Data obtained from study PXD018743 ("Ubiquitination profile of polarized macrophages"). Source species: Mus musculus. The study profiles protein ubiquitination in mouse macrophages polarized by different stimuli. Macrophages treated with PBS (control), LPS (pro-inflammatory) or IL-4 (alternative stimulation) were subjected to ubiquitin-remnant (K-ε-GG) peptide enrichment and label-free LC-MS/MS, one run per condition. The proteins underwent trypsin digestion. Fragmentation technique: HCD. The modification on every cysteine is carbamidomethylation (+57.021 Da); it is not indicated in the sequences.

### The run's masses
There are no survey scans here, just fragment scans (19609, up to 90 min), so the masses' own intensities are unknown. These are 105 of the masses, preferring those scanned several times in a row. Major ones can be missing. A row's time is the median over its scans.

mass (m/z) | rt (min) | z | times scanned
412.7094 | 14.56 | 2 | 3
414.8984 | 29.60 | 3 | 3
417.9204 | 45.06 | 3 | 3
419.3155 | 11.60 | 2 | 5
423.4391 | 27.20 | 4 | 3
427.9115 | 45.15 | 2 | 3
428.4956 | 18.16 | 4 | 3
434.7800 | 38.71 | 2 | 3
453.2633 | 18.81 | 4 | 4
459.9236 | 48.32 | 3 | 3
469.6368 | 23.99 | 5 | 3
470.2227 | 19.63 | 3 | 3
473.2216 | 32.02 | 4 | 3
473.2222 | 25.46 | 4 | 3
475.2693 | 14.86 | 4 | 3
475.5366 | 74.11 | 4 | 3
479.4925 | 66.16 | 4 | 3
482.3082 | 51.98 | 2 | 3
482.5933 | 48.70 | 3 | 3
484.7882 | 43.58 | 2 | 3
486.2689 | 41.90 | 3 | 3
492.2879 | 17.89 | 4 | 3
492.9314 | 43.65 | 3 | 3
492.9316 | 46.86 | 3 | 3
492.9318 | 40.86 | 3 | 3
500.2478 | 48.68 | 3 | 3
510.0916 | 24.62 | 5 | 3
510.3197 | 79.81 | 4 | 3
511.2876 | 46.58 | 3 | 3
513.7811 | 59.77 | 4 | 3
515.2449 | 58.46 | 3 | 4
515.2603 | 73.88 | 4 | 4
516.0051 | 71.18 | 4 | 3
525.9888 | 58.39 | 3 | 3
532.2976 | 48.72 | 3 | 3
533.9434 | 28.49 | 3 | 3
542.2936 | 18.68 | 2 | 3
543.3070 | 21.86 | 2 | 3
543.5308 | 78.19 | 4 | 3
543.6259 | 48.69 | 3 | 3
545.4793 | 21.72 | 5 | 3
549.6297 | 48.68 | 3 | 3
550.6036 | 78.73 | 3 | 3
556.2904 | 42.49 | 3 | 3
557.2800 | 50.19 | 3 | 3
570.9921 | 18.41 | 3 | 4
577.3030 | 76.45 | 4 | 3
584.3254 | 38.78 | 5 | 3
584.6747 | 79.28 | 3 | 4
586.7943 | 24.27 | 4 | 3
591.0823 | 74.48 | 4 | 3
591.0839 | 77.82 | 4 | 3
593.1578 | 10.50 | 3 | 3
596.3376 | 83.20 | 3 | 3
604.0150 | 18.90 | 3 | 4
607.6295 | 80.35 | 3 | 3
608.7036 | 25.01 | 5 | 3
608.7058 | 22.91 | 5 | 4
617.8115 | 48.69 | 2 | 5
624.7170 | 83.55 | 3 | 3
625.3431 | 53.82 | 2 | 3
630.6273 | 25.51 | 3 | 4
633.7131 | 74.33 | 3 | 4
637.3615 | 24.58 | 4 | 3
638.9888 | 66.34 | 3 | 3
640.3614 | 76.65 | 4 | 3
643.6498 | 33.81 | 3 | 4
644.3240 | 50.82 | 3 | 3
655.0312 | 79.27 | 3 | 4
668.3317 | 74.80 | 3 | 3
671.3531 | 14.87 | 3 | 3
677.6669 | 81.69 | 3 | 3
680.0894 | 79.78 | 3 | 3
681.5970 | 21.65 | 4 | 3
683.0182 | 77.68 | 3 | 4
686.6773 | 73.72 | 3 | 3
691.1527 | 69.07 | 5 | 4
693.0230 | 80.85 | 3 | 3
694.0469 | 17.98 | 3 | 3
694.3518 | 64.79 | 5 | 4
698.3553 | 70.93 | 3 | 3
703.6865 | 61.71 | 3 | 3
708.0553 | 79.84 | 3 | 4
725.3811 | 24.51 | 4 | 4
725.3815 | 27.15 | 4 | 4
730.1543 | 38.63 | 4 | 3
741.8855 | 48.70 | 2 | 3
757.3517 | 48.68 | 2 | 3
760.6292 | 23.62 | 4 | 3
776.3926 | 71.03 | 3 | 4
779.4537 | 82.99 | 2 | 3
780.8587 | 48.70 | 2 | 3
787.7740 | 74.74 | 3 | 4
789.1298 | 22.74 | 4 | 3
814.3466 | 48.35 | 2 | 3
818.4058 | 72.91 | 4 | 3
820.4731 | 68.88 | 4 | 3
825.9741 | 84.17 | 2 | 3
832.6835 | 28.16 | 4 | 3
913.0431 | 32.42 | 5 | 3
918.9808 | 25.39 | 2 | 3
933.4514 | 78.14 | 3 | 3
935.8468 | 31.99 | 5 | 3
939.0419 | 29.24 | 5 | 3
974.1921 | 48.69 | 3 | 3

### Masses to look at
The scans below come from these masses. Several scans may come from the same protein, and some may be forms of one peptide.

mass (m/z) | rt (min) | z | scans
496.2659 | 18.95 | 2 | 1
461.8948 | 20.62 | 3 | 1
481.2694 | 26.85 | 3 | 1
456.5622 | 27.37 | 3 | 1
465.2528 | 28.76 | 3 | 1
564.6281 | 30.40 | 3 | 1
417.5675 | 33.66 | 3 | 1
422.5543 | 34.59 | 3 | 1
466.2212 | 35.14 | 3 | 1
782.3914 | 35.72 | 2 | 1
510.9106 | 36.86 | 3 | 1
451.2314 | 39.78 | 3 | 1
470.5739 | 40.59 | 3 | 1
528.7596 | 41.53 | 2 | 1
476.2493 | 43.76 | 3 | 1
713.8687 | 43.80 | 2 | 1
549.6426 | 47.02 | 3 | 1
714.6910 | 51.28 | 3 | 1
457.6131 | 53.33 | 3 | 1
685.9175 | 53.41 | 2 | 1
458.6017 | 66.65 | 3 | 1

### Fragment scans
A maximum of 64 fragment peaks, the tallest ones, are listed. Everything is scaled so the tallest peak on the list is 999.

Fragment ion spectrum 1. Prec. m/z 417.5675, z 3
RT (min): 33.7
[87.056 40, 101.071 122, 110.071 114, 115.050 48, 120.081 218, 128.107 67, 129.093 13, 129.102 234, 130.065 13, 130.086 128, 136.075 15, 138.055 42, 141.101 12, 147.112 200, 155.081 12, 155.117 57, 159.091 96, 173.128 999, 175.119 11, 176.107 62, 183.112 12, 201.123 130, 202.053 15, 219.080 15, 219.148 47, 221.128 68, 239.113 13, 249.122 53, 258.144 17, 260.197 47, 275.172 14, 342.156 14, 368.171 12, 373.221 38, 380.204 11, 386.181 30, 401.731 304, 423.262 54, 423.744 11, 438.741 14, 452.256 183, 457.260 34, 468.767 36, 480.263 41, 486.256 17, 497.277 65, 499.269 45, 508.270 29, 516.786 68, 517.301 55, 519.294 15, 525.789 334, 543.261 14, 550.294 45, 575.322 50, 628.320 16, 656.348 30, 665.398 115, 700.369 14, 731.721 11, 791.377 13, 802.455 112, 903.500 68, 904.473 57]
Likeliest peptide: TVFTHK(gg)YLK (prob. 99%)
Protein: Schlafen family member 5 (Slfn5, Q8CBA2)
Fragment matches: 147.112 -> y1, 260.197 -> y2, 423.262 -> y3, 665.398 -> y4, 802.455 -> y5, 401.731 -> y5^2+, 903.500 -> y6, 452.256 -> y6^2+, 525.789 -> y7^2+, 575.322 -> y8^2+, 201.123 -> b2, 129.102 -> y1-18, 130.086 -> y1-17, 516.786 -> y7-18^2+, 183.112 -> b2-18, 173.128 -> a2, 221.128 -> internal-FT-28, 239.113 -> internal-TH, 249.122 -> internal-FT, 368.171 -> internal-FTH-18, 380.204 -> internal-HK(gg), 386.181 -> internal-FTH, 519.294 -> internal-K(gg)YL, 628.320 -> internal-FTHK(gg), 656.348 -> internal-HK(gg)YL, 110.071 -> imm(H), 120.081 -> imm(F), 136.075 -> imm(Y)

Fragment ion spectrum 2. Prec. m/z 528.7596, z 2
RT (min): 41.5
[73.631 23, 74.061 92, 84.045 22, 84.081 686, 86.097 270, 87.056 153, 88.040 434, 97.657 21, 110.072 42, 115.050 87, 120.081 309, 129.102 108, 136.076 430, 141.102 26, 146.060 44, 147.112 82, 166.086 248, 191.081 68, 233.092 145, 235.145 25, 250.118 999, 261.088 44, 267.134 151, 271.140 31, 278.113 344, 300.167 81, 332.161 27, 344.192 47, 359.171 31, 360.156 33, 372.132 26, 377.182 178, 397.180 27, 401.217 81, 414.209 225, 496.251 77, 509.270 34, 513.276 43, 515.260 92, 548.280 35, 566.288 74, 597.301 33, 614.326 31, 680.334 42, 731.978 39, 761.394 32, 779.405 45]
Likeliest peptide: NYVNGK(gg)TF (prob. 99%)
Protein: Proteasome subunit alpha type-2 (Psma2, P49722)
Fragment matches: 166.086 -> y1, 267.134 -> y2, 509.270 -> y3, 566.288 -> y4, 680.334 -> y5, 779.405 -> y6, 278.113 -> b2, 377.182 -> b3, 548.280 -> y4-18, 332.161 -> y5-17^2+, 761.394 -> y6-18, 261.088 -> b2-17, 359.171 -> b3-18, 360.156 -> b3-17, 87.056 -> a1, 250.118 -> a2, 271.140 -> internal-VNG, 300.167 -> internal-GK(gg), 344.192 -> internal-K(gg)T, 401.217 -> internal-GK(gg)T, 414.209 -> internal-NGK(gg), 513.276 -> internal-VNGK(gg), 515.260 -> internal-NGK(gg)T, 74.061 -> imm(T), 120.081 -> imm(F), 136.076 -> imm(Y)

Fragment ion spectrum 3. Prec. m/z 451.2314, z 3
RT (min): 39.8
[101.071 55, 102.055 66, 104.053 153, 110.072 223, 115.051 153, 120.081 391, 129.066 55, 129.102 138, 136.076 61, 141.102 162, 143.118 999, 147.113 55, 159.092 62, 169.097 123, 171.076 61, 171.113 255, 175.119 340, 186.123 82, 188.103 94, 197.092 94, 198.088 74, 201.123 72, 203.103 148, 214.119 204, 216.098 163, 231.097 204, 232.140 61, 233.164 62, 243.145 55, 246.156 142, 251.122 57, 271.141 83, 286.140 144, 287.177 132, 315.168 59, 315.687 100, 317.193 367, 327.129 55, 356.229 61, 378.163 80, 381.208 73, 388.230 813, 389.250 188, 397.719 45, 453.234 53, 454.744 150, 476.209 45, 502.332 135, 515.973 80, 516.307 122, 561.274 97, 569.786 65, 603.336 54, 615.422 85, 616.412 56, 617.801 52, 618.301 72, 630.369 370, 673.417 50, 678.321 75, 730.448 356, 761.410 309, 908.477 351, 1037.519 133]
Likeliest peptide: VNTEFMK(gg)AAAR (prob. 99%)
Protein: Tripeptidyl-peptidase 1 (Tpp1, O89023)
Fragment matches: 175.119 -> y1, 246.156 -> y2, 317.193 -> y3, 388.230 -> y4, 630.369 -> y5, 315.687 -> y5^2+, 761.410 -> y6, 381.208 -> y6^2+, 908.477 -> y7, 454.744 -> y7^2+, 1037.519 -> y8, 569.786 -> y9^2+, 214.119 -> b2, 315.168 -> b3, 561.274 -> y9-17^2+, 617.801 -> y10-18^2+, 618.301 -> y10-17^2+, 197.092 -> b2-17, 186.123 -> a2, 188.103 -> internal-NT-28, 198.088 -> internal-NT-18, 203.103 -> internal-TE-28, 216.098 -> internal-NT, 231.097 -> internal-TE, 378.163 -> internal-TEF, 102.055 -> imm(E), 104.053 -> imm(M), 120.081 -> imm(F)

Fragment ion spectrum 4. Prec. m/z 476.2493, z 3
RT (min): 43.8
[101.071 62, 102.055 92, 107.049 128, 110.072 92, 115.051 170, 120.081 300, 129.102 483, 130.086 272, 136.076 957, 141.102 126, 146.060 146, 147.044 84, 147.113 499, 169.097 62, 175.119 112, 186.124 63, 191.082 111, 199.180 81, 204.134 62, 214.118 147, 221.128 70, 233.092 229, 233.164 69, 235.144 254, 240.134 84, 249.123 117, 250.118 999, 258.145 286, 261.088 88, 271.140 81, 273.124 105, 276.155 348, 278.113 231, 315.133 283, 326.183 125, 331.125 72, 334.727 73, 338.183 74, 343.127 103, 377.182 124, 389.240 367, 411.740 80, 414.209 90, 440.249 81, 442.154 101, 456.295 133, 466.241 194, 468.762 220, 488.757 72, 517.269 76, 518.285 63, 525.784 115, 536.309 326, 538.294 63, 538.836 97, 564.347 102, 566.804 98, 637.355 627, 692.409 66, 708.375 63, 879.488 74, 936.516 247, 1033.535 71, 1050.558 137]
Against scan 2, the neutral mass is about 370.22 Da heavier. The peaks in common include that scan's b2 and b3. Shifted by that mass: that scan's y1 to 536.309 (y4 here), y2 to 637.355 (y5 here), y3 to 879.488 (y6 here), y4 to 936.516 (y7 here), y5 to 1050.558 (y8 here).
Likeliest peptide: NYVNGK(gg)TFLEK (prob. 99%)
Protein: Proteasome subunit alpha type-2 (Psma2, P49722)
Fragment matches: 147.113 -> y1, 276.155 -> y2, 389.240 -> y3, 536.309 -> y4, 637.355 -> y5, 879.488 -> y6, 440.249 -> y6^2+, 936.516 -> y7, 468.762 -> y7^2+, 1050.558 -> y8, 525.784 -> y8^2+, 278.113 -> b2, 377.182 -> b3, 129.102 -> y1-18, 130.086 -> y1-17, 258.145 -> y2-18, 1033.535 -> y8-17, 517.269 -> y8-17^2+, 566.804 -> y9-17^2+, 261.088 -> b2-17, 250.118 -> a2, 186.124 -> internal-VN-28, 214.118 -> internal-VN, 221.128 -> internal-TF-28, 249.123 -> internal-TF, 271.140 -> internal-VNG, 414.209 -> internal-NGK(gg), 102.055 -> imm(E), 120.081 -> imm(F), 136.076 -> imm(Y)

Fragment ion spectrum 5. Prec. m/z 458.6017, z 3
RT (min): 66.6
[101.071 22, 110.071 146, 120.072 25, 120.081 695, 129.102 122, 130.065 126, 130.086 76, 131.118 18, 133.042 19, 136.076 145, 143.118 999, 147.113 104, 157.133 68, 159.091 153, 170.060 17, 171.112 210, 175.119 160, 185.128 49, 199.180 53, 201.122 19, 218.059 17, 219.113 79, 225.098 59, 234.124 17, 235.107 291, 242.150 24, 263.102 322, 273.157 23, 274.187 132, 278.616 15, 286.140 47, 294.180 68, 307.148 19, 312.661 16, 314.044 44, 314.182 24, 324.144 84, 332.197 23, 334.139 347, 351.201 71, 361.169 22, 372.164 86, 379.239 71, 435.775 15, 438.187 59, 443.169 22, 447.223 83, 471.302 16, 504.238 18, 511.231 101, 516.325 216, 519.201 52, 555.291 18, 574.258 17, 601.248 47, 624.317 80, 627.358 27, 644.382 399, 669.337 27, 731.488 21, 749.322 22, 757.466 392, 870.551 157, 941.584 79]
Likeliest peptide: GLDFALLQK(gg)VR (prob. 99%)
Protein: Protein Red (Ik, Q9Z1M8)
Fragment matches: 175.119 -> y1, 274.187 -> y2, 516.325 -> y3, 644.382 -> y4, 757.466 -> y5, 379.239 -> y5^2+, 870.551 -> y6, 435.775 -> y6^2+, 941.584 -> y7, 471.302 -> y7^2+, 171.112 -> b2, 286.140 -> b3, 504.238 -> b5, 627.358 -> y4-17, 314.182 -> y4-17^2+, 143.118 -> a2, 157.133 -> internal-AL-28, 185.128 -> internal-AL, 219.113 -> internal-FA, 235.107 -> internal-DF-28, 242.150 -> internal-LQ, 263.102 -> internal-DF, 332.197 -> internal-FAL, 334.139 -> internal-DFA, 447.223 -> internal-LDFA, 101.071 -> imm(Q), 120.081 -> imm(F)

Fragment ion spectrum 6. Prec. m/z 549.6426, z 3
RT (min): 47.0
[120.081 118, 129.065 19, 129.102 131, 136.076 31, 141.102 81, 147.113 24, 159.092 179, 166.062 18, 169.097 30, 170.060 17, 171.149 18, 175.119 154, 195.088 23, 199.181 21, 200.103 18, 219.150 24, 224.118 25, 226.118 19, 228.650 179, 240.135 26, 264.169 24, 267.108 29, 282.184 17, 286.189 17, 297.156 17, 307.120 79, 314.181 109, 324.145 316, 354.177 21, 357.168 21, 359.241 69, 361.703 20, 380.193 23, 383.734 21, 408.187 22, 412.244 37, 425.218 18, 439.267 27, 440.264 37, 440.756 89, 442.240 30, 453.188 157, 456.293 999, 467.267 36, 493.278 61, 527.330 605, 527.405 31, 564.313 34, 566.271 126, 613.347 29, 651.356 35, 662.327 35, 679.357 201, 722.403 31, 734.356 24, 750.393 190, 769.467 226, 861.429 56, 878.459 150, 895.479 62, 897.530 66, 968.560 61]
Likeliest peptide: WHELLAQK(gg)APALR (prob. 99%)
Protein: Acid ceramidase (Asah1, Q9WV54)
Fragment matches: 175.119 -> y1, 359.241 -> y3, 456.293 -> y4, 228.650 -> y4^2+, 527.330 -> y5, 264.169 -> y5^2+, 769.467 -> y6, 897.530 -> y7, 968.560 -> y8, 324.145 -> b2, 453.188 -> b3, 566.271 -> b4, 679.357 -> b5, 750.393 -> b6, 878.459 -> b7, 439.267 -> y4-17, 440.756 -> y7-17^2+, 722.403 -> y12-17^2+, 861.429 -> b7-17, 141.102 -> internal-AP-28, 169.097 -> internal-AP, 200.103 -> internal-AQ, 240.135 -> internal-APA, 267.108 -> internal-HE, 282.184 -> internal-PAL, 286.189 -> internal-K(gg)A-28, 314.181 -> internal-K(gg)A, 380.193 -> internal-HEL, 442.240 -> internal-AQK(gg), 493.278 -> internal-HELL, 159.092 -> imm(W)

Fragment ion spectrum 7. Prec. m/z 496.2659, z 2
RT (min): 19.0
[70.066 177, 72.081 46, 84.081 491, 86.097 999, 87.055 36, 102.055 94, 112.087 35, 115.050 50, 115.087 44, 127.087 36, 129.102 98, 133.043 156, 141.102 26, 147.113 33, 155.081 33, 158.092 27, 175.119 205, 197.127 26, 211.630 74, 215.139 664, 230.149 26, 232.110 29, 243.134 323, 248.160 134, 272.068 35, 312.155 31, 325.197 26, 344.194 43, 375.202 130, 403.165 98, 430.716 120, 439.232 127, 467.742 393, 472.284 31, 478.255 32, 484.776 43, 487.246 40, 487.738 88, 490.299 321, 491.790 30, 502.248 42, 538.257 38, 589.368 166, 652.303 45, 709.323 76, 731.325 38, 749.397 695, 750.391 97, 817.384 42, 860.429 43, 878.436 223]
Likeliest peptide: LECVK(gg)TK (prob. 99%)
Protein: Casein kinase I isoform delta (Csnk1d, Q9DC28) (or a close relative)
Fragment matches: 147.113 -> y1, 248.160 -> y2, 490.299 -> y3, 589.368 -> y4, 749.397 -> y5, 375.202 -> y5^2+, 878.436 -> y6, 243.134 -> b2, 403.165 -> b3, 129.102 -> y1-18, 230.149 -> y2-18, 472.284 -> y3-18, 860.429 -> y6-18, 430.716 -> y6-18^2+, 215.139 -> a2, 344.194 -> internal-K(gg)T, 72.081 -> imm(V), 84.081 -> imm(K-17), 86.097 -> imm(L/I), 102.055 -> imm(E), 133.043 -> imm(C(cam))

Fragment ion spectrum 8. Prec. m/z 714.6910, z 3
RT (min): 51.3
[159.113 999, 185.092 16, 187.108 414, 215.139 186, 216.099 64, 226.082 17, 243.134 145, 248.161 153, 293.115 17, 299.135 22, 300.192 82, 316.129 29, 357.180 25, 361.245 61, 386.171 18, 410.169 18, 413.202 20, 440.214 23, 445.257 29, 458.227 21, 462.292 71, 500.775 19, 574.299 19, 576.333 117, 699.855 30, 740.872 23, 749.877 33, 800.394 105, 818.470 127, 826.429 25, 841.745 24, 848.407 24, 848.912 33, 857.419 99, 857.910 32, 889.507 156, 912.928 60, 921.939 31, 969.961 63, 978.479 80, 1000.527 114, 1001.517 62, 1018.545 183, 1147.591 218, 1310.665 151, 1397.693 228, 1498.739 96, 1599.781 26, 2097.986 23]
Likeliest peptide: SVLENTTSYEEAK(gg)NTLTK (prob. 99%)
Protein: Acid ceramidase (Asah1, Q9WV54)
Fragment matches: 248.161 -> y2, 361.245 -> y3, 462.292 -> y4, 576.333 -> y5, 818.470 -> y6, 889.507 -> y7, 445.257 -> y7^2+, 1018.545 -> y8, 1147.591 -> y9, 574.299 -> y9^2+, 1310.665 -> y10, 1397.693 -> y11, 1498.739 -> y12, 749.877 -> y12^2+, 1599.781 -> y13, 800.394 -> y13^2+, 857.419 -> y14^2+, 921.939 -> y15^2+, 978.479 -> y16^2+, 187.108 -> b2, 300.192 -> b3, 1000.527 -> y8-18, 1001.517 -> y8-17, 500.775 -> y8-18^2+, 740.872 -> y12-18^2+, 848.407 -> y14-18^2+, 848.912 -> y14-17^2+, 912.928 -> y15-18^2+, 969.961 -> y16-17^2+, 159.113 -> a2, 215.139 -> internal-TL, 216.099 -> internal-NT, 243.134 -> internal-LE, 293.115 -> internal-YE, 357.180 -> internal-LEN, 458.227 -> internal-LENT

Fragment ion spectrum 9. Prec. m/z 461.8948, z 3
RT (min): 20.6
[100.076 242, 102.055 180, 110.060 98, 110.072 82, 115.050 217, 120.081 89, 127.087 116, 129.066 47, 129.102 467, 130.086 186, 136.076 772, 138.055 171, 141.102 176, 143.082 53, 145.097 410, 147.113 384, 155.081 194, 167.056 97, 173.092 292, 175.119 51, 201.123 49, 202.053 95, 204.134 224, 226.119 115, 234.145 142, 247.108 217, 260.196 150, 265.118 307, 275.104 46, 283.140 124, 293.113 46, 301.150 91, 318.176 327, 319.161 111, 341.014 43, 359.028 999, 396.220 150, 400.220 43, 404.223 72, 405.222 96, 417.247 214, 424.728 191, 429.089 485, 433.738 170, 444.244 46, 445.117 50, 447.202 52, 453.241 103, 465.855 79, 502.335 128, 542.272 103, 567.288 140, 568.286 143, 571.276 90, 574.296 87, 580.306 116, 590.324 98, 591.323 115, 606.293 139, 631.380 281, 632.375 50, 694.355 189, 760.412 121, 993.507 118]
Likeliest peptide: ATAM(ox)GK(gg)NYVNGK (prob. 99%)
Protein: Proteasome subunit alpha type-2 (Psma2, P49722)
Fragment matches: 147.113 -> y1, 204.134 -> y2, 318.176 -> y3, 417.247 -> y4, 580.306 -> y5, 694.355 -> y6, 993.507 -> y8, 606.293 -> y10^2+, 173.092 -> b2, 129.102 -> y1-18, 130.086 -> y1-17, 301.150 -> y3-17, 400.220 -> y4-17, 574.296 -> y10-64^2+, 155.081 -> b2-18, 226.119 -> b3-18, 145.097 -> a2, 447.202 -> internal-M(ox)GK(gg), 136.076 -> imm(Y)

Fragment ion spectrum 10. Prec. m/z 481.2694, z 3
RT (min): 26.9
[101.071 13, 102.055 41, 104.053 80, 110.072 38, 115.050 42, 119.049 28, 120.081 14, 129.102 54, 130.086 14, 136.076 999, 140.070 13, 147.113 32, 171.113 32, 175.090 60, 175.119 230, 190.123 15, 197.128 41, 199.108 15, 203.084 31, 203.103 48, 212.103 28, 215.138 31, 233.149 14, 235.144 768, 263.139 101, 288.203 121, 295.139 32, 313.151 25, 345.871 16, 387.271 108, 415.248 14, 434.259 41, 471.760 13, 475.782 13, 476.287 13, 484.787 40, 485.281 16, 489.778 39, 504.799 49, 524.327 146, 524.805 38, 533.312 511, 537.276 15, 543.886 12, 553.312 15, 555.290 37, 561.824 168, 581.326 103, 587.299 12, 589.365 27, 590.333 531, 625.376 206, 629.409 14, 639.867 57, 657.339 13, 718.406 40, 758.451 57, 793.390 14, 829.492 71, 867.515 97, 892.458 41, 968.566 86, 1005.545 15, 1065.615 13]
Likeliest peptide: YVGGPTK(gg)THVIR (prob. 99%)
Protein: Tripeptidyl-peptidase 1 (Tpp1, O89023)
Fragment matches: 175.119 -> y1, 288.203 -> y2, 387.271 -> y3, 524.327 -> y4, 625.376 -> y5, 867.515 -> y6, 434.259 -> y6^2+, 968.566 -> y7, 484.787 -> y7^2+, 1065.615 -> y8, 533.312 -> y8^2+, 561.824 -> y9^2+, 590.333 -> y10^2+, 639.867 -> y11^2+, 263.139 -> b2, 475.782 -> y7-18^2+, 553.312 -> y9-17^2+, 581.326 -> y10-18^2+, 235.144 -> a2, 115.050 -> internal-GG, 171.113 -> internal-PT-28, 199.108 -> internal-PT, 212.103 -> internal-GGP, 313.151 -> internal-GGPT, 110.072 -> imm(H), 136.076 -> imm(Y), 476.287 -> y7-18^2+ 13C

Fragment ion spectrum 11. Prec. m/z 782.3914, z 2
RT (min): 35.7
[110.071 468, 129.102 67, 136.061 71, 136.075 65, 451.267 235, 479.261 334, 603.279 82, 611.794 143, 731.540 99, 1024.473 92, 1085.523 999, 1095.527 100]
Likeliest peptide: DLLHPSPEEEK(gg)R (prob. 60%)
Protein: Small ribosomal subunit protein eS27 (Rps27, Q6ZWU9), if the peptide is right
Fragment matches: 1085.523 -> y8, 611.794 -> y9^2+, 479.261 -> b4, 603.279 -> y9-17^2+, 451.267 -> a4, 110.071 -> imm(H)

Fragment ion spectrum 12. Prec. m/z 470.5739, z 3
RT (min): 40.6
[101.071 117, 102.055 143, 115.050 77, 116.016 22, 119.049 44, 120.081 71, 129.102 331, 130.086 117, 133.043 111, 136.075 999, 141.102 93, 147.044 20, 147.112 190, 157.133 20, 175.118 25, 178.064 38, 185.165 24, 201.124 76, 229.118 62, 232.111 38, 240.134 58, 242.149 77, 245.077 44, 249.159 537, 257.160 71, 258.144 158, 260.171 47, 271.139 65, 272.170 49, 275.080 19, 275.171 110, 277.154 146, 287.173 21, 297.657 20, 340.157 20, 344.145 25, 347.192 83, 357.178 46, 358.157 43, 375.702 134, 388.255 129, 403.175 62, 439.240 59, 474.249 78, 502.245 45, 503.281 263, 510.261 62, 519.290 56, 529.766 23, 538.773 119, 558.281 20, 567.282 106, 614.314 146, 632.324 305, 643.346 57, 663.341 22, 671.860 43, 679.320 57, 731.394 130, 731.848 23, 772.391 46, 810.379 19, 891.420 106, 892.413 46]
Likeliest peptide: YLK(gg)CVEDLQK (prob. 99%)
Protein: Schlafen family member 5 (Slfn5, Q8CBA2)
Fragment matches: 147.112 -> y1, 275.171 -> y2, 388.255 -> y3, 503.281 -> y4, 632.324 -> y5, 731.394 -> y6, 891.420 -> y7, 567.282 -> y8^2+, 277.154 -> b2, 519.290 -> b3, 679.320 -> b4, 129.102 -> y1-18, 130.086 -> y1-17, 257.160 -> y2-18, 258.144 -> y2-17, 614.314 -> y5-18, 558.281 -> y8-18^2+, 249.159 -> a2, 201.124 -> internal-VE-28, 229.118 -> internal-VE, 242.149 -> internal-LQ, 245.077 -> internal-ED, 344.145 -> internal-VED, 357.178 -> internal-DLQ, 358.157 -> internal-EDL, 403.175 -> internal-K(gg)C, 502.245 -> internal-K(gg)CV, 101.071 -> imm(Q), 102.055 -> imm(E), 133.043 -> imm(C(cam)), 136.075 -> imm(Y)

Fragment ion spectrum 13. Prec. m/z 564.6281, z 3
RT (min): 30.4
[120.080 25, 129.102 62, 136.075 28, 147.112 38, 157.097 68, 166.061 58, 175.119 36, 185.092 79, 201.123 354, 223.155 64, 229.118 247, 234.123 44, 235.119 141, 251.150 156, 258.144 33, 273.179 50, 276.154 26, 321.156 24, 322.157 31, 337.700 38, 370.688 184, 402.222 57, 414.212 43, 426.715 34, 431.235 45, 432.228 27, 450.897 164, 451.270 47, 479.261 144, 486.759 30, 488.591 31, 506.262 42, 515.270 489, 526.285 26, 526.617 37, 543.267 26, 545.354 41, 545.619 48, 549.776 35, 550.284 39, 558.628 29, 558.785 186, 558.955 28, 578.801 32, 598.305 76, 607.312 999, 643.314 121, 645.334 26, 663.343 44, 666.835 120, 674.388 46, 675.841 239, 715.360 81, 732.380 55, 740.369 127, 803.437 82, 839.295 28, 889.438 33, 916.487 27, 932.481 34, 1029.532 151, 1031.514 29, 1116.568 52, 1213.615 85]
Likeliest peptide: DLLHPSPEEEK(gg)RK (prob. 99%)
Protein: Small ribosomal subunit protein eS27 (Rps27, Q6ZWU9)
Fragment matches: 147.112 -> y1, 545.354 -> y3, 273.179 -> y3^2+, 674.388 -> y4, 337.700 -> y4^2+, 803.437 -> y5, 402.222 -> y5^2+, 932.481 -> y6, 1029.532 -> y7, 515.270 -> y7^2+, 1116.568 -> y8, 558.785 -> y8^2+, 1213.615 -> y9, 607.312 -> y9^2+, 675.841 -> y10^2+, 450.897 -> y10^3+, 732.380 -> y11^2+, 488.591 -> y11^3+, 526.285 -> y12^3+, 229.118 -> b2, 479.261 -> b4, 663.343 -> b6, 889.438 -> b8, 129.102 -> y1-18, 506.262 -> y7-18^2+, 549.776 -> y8-18^2+, 598.305 -> y9-18^2+, 666.835 -> y10-18^2+, 645.334 -> b6-18, 201.123 -> a2, 558.628 -> parent-18^3+, 558.955 -> parent-17^3+, 157.097 -> internal-PS-28, 185.092 -> internal-PS, 223.155 -> internal-LH-28, 235.119 -> internal-HP, 251.150 -> internal-LH, 526.617 -> y12^3+ 13C

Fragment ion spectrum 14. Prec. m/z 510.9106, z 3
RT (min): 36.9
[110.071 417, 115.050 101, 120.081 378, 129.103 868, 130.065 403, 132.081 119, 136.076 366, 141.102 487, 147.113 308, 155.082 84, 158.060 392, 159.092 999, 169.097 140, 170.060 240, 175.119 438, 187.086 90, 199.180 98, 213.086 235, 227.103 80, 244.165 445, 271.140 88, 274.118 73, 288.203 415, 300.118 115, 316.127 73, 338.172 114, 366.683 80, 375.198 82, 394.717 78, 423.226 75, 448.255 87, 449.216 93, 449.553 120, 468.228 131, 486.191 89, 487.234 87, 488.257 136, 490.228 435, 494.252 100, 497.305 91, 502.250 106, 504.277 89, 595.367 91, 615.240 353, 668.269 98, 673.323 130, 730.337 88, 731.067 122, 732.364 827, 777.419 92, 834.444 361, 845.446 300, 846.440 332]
Likeliest peptide: APDSWEIK(gg)DNNK (prob. 99%)
Protein: Schlafen family member 5 (Slfn5, Q8CBA2)
Fragment matches: 147.113 -> y1, 375.198 -> y3, 490.228 -> y4, 732.364 -> y5, 366.683 -> y5^2+, 845.446 -> y6, 423.226 -> y6^2+, 730.337 -> y11^2+, 487.234 -> y11^3+, 169.097 -> b2, 129.103 -> y1-18, 668.269 -> b6-18, 141.102 -> a2, 300.118 -> internal-PDS, 615.240 -> internal-PDSWE, 159.092 -> imm(W)

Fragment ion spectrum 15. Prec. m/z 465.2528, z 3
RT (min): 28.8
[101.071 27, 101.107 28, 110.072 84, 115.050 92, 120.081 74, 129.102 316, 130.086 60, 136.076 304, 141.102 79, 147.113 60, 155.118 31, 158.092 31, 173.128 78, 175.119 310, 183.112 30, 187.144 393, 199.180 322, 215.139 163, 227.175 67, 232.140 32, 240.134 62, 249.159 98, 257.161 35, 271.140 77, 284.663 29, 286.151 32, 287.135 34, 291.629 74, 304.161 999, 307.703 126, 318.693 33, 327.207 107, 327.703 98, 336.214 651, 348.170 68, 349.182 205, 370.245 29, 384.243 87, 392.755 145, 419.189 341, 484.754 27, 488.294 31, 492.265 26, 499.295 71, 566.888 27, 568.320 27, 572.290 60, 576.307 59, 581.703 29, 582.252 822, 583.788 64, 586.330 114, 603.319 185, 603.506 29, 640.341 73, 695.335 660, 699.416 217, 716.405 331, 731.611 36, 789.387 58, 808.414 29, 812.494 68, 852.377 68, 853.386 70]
Likeliest peptide: KQK(gg)SILYDER (prob. 98%)
Protein: Proteasome subunit alpha type-2 (Psma2, P49722)
Fragment matches: 175.119 -> y1, 304.161 -> y2, 419.189 -> y3, 582.252 -> y4, 291.629 -> y4^2+, 695.335 -> y5, 348.170 -> y5^2+, 808.414 -> y6, 257.161 -> b2, 499.295 -> b3, 586.330 -> b4, 699.416 -> b5, 812.494 -> b6, 158.092 -> y1-17, 286.151 -> y2-18, 287.135 -> y2-17, 240.134 -> b2-17, 120.081 -> b2-18^2+, 568.320 -> b4-18, 284.663 -> b4-18^2+, 101.107 -> a1, 199.180 -> internal-IL-28, 227.175 -> internal-IL, 101.071 -> imm(Q), 136.076 -> imm(Y)

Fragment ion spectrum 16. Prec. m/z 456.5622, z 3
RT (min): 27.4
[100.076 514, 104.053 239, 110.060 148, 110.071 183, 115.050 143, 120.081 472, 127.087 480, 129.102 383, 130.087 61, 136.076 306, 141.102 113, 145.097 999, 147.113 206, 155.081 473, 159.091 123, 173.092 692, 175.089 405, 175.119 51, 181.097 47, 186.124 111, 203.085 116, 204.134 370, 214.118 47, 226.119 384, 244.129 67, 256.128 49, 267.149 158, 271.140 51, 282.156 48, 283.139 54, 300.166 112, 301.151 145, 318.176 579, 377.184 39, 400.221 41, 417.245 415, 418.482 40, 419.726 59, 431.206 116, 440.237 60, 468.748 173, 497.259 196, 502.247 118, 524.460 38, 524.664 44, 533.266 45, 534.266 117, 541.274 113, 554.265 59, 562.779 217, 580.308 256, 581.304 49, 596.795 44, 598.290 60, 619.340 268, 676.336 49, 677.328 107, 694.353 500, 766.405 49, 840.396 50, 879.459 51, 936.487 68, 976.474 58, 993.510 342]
Relative to scan 9, the neutral mass is about 16.00 Da lighter. The peaks in common include scan 9's b2, y1, y2, y3, y4, y5, y6 and y8.
Likeliest peptide: ATAMGK(gg)NYVNGK (prob. 99%)
Protein: Proteasome subunit alpha type-2 (Psma2, P49722)
Fragment matches: 147.113 -> y1, 204.134 -> y2, 318.176 -> y3, 417.245 -> y4, 580.308 -> y5, 694.353 -> y6, 936.487 -> y7, 468.748 -> y7^2+, 993.510 -> y8, 497.259 -> y8^2+, 562.779 -> y9^2+, 173.092 -> b2, 244.129 -> b3, 129.102 -> y1-18, 130.087 -> y1-17, 186.124 -> y2-18, 300.166 -> y3-18, 301.151 -> y3-17, 400.221 -> y4-17, 677.328 -> y6-17, 976.474 -> y8-17, 554.265 -> y9-17^2+, 155.081 -> b2-18, 226.119 -> b3-18, 145.097 -> a2, 175.089 -> internal-AM-28, 203.085 -> internal-AM, 214.118 -> internal-VN, 271.140 -> internal-VNG, 377.184 -> internal-NYV, 431.206 -> internal-MGK(gg), 502.247 -> internal-AMGK(gg), 104.053 -> imm(M), 136.076 -> imm(Y)

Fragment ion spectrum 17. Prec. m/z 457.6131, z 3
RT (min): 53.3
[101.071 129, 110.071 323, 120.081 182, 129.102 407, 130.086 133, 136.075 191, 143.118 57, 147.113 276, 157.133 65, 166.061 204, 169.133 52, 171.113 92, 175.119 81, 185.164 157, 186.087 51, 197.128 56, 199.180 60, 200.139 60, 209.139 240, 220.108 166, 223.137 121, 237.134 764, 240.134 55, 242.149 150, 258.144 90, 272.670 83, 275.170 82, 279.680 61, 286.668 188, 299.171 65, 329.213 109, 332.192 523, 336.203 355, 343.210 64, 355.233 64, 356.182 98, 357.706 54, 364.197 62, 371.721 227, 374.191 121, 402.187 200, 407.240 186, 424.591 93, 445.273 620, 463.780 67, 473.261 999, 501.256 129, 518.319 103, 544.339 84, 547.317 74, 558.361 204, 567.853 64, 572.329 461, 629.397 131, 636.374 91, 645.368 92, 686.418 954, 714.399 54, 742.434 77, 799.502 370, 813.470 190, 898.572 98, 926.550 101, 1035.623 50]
Likeliest peptide: VHVHVLGALLGQK (prob. 99%)
Protein: Superkiller complex protein 3 (Skic3, F8VPK0)
Fragment matches: 147.113 -> y1, 275.170 -> y2, 332.192 -> y3, 445.273 -> y4, 558.361 -> y5, 279.680 -> y5^2+, 629.397 -> y6, 686.418 -> y7, 799.502 -> y8, 898.572 -> y9, 1035.623 -> y10, 518.319 -> y10^2+, 567.853 -> y11^2+, 636.374 -> y12^2+, 424.591 -> y12^3+, 237.134 -> b2, 336.203 -> b3, 473.261 -> b4, 572.329 -> b5, 286.668 -> b5^2+, 343.210 -> b6^2+, 742.434 -> b7, 371.721 -> b7^2+, 813.470 -> b8, 407.240 -> b8^2+, 926.550 -> b9, 463.780 -> b9^2+, 129.102 -> y1-18, 130.086 -> y1-17, 258.144 -> y2-17, 209.139 -> a2, 143.118 -> internal-LG-28, 171.113 -> internal-LG, 186.087 -> internal-GQ, 242.149 -> internal-LGA, 299.171 -> internal-LGQ, 355.233 -> internal-LGAL, 374.191 -> internal-HVH, 101.071 -> imm(Q), 110.071 -> imm(H)

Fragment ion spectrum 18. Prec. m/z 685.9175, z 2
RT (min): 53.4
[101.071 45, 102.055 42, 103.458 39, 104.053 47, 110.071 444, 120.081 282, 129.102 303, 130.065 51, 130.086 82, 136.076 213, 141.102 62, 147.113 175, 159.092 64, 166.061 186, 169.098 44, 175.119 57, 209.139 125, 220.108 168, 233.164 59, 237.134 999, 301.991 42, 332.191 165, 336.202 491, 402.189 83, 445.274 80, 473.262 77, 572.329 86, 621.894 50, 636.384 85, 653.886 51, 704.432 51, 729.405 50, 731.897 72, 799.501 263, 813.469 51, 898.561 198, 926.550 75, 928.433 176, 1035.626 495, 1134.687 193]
Same neutral mass as scan 17, in a different charge state and at about the same time. Recurring here: that scan's b9, y1, y3, y4, y8, y9, y10 and y12^2+.
Likeliest peptide: VHVHVLGALLGQK (prob. 99%)
Protein: Superkiller complex protein 3 (Skic3, F8VPK0)
Fragment matches: 147.113 -> y1, 332.191 -> y3, 445.274 -> y4, 799.501 -> y8, 898.561 -> y9, 1035.626 -> y10, 1134.687 -> y11, 636.384 -> y12^2+, 237.134 -> b2, 336.202 -> b3, 473.262 -> b4, 572.329 -> b5, 813.469 -> b8, 926.550 -> b9, 129.102 -> y1-18, 130.086 -> y1-17, 209.139 -> a2, 101.071 -> imm(Q), 110.071 -> imm(H)

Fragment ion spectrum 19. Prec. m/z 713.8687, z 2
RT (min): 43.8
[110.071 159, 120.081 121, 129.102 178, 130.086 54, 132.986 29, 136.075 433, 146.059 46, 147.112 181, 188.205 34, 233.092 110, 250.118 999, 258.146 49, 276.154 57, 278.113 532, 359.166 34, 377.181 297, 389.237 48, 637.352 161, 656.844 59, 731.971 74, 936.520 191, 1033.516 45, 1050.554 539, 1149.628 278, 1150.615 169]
The same neutral mass as scan 4, at another charge and at about the same time. Shared peaks include scan 4's b2, b3, y1, y2, y3, y5, y7 and y8.
Likeliest peptide: NYVNGK(gg)TFLEK (prob. 99%)
Protein: Proteasome subunit alpha type-2 (Psma2, P49722)
Fragment matches: 147.112 -> y1, 276.154 -> y2, 389.237 -> y3, 637.352 -> y5, 936.520 -> y7, 1050.554 -> y8, 1149.628 -> y9, 656.844 -> y10^2+, 278.113 -> b2, 377.181 -> b3, 129.102 -> y1-18, 130.086 -> y1-17, 258.146 -> y2-18, 1033.516 -> y8-17, 359.166 -> b3-18, 250.118 -> a2, 120.081 -> imm(F), 136.075 -> imm(Y)

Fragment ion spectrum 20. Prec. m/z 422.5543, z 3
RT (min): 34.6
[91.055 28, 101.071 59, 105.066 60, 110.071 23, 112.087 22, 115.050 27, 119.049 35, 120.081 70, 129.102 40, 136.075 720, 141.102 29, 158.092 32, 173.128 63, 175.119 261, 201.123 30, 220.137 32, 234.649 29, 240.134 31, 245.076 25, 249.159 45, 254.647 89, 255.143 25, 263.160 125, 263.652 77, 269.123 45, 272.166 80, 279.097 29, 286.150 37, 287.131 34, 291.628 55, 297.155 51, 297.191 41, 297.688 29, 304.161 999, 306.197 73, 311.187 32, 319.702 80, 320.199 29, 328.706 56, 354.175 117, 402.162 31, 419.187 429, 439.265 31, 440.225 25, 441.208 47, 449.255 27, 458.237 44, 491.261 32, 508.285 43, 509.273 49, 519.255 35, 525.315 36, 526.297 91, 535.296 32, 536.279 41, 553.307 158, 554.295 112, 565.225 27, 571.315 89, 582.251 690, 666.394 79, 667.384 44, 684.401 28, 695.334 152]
Relative to scan 15, this peptide measures about 128.10 Da lighter. Shared peaks include that scan's y1, y2, y3, y4, y4^2+ and y5. Shifted by that mass: that scan's b4 to 458.237 (b3 here), b5 to 571.315 (b4 here), b6 to 684.401 (b5 here).
Likeliest peptide: QK(gg)SILYDER (prob. 99%)
Protein: Proteasome subunit alpha type-2 (Psma2, P49722)
Fragment matches: 175.119 -> y1, 304.161 -> y2, 419.187 -> y3, 582.251 -> y4, 291.628 -> y4^2+, 695.334 -> y5, 458.237 -> b3, 571.315 -> b4, 684.401 -> b5, 158.092 -> y1-17, 286.150 -> y2-18, 287.131 -> y2-17, 402.162 -> y3-17, 565.225 -> y4-17, 354.175 -> b2-17, 440.225 -> b3-18, 441.208 -> b3-17, 553.307 -> b4-18, 554.295 -> b4-17, 666.394 -> b5-18, 101.071 -> a1, 173.128 -> internal-SI-28, 201.123 -> internal-SI, 245.076 -> internal-DE, 279.097 -> internal-YD, 112.087 -> imm(R-17), 136.075 -> imm(Y)

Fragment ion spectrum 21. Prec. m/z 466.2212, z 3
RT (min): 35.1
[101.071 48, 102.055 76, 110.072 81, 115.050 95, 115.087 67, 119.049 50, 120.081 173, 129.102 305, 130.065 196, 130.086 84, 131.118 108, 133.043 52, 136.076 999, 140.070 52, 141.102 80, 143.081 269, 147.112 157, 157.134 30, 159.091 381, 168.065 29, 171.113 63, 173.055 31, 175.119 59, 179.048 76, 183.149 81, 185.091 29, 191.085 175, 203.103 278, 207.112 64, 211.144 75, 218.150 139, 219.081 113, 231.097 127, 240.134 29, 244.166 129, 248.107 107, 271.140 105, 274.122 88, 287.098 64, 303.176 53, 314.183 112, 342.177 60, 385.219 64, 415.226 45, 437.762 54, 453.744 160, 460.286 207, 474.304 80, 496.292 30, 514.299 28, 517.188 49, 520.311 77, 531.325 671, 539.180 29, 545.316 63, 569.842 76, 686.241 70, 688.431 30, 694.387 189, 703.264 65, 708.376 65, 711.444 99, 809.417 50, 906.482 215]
Likeliest peptide: TEDGNWYAK(gg)AK (prob. 99%)
Protein: Schlafen family member 5 (Slfn5, Q8CBA2)
Fragment matches: 147.112 -> y1, 218.150 -> y2, 460.286 -> y3, 531.325 -> y4, 694.387 -> y5, 231.097 -> b2, 517.188 -> b5, 703.264 -> b6, 129.102 -> y1-18, 130.086 -> y1-17, 514.299 -> y4-17, 686.241 -> b6-17, 203.103 -> a2, 173.055 -> internal-DG, 287.098 -> internal-DGN, 314.183 -> internal-AK(gg), 385.219 -> internal-AK(gg)A, 102.055 -> imm(E), 136.076 -> imm(Y), 159.091 -> imm(W)

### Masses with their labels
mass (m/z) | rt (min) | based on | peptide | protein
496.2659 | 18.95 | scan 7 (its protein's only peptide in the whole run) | LECVK(gg)TK | Csnk1d (or a close relative) (rests on one peptide)
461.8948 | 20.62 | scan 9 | ATAM(ox)GK(gg)NYVNGK | Psma2
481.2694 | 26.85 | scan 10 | YVGGPTK(gg)THVIR | Tpp1
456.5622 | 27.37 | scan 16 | ATAMGK(gg)NYVNGK | Psma2
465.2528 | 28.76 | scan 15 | KQK(gg)SILYDER | Psma2
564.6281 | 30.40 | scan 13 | DLLHPSPEEEK(gg)RK | Rps27
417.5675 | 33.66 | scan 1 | TVFTHK(gg)YLK | Slfn5
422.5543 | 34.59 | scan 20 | QK(gg)SILYDER | Psma2
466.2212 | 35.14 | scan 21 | TEDGNWYAK(gg)AK | Slfn5
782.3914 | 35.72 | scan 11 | DLLHPSPEEEK(gg)R (uncertain) | Rps27, if the peptide is right
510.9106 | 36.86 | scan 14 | APDSWEIK(gg)DNNK | Slfn5
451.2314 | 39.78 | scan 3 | VNTEFMK(gg)AAAR | Tpp1
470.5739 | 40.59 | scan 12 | YLK(gg)CVEDLQK | Slfn5
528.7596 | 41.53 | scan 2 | NYVNGK(gg)TF | Psma2
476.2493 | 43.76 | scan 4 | NYVNGK(gg)TFLEK | Psma2
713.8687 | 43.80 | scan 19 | NYVNGK(gg)TFLEK | Psma2
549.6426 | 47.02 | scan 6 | WHELLAQK(gg)APALR | Asah1
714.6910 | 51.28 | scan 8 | SVLENTTSYEEAK(gg)NTLTK | Asah1
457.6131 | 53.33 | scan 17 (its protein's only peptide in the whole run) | VHVHVLGALLGQK | Skic3 (rests on one peptide)
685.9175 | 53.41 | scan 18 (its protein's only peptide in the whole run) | VHVHVLGALLGQK | Skic3 (rests on one peptide)
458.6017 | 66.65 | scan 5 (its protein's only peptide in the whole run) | GLDFALLQK(gg)VR | Ik (rests on one peptide)

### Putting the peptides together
- Scans 1, 12, 14 and 21: 4 peptides of Schlafen family member 5 (Slfn5, Q8CBA2). These scans cover residues 305-316, 356-371 and 650-660 of its 884 residues.
- Scans 2, 4, 9, 15, 16, 19 and 20: 5 peptides of Proteasome subunit alpha type-2 (Psma2, P49722). These scans cover residues 51-60 and 160-176 of its 234 residues.
- Scans 3 and 10: 2 peptides of Tripeptidyl-peptidase 1 (Tpp1, O89023). These scans cover residues 141-152 and 339-349 of its 562 residues.
- Scans 6 and 8: 2 peptides of Acid ceramidase (Asah1, Q9WV54). These scans cover residues 61-73 and 254-271 of its 394 residues.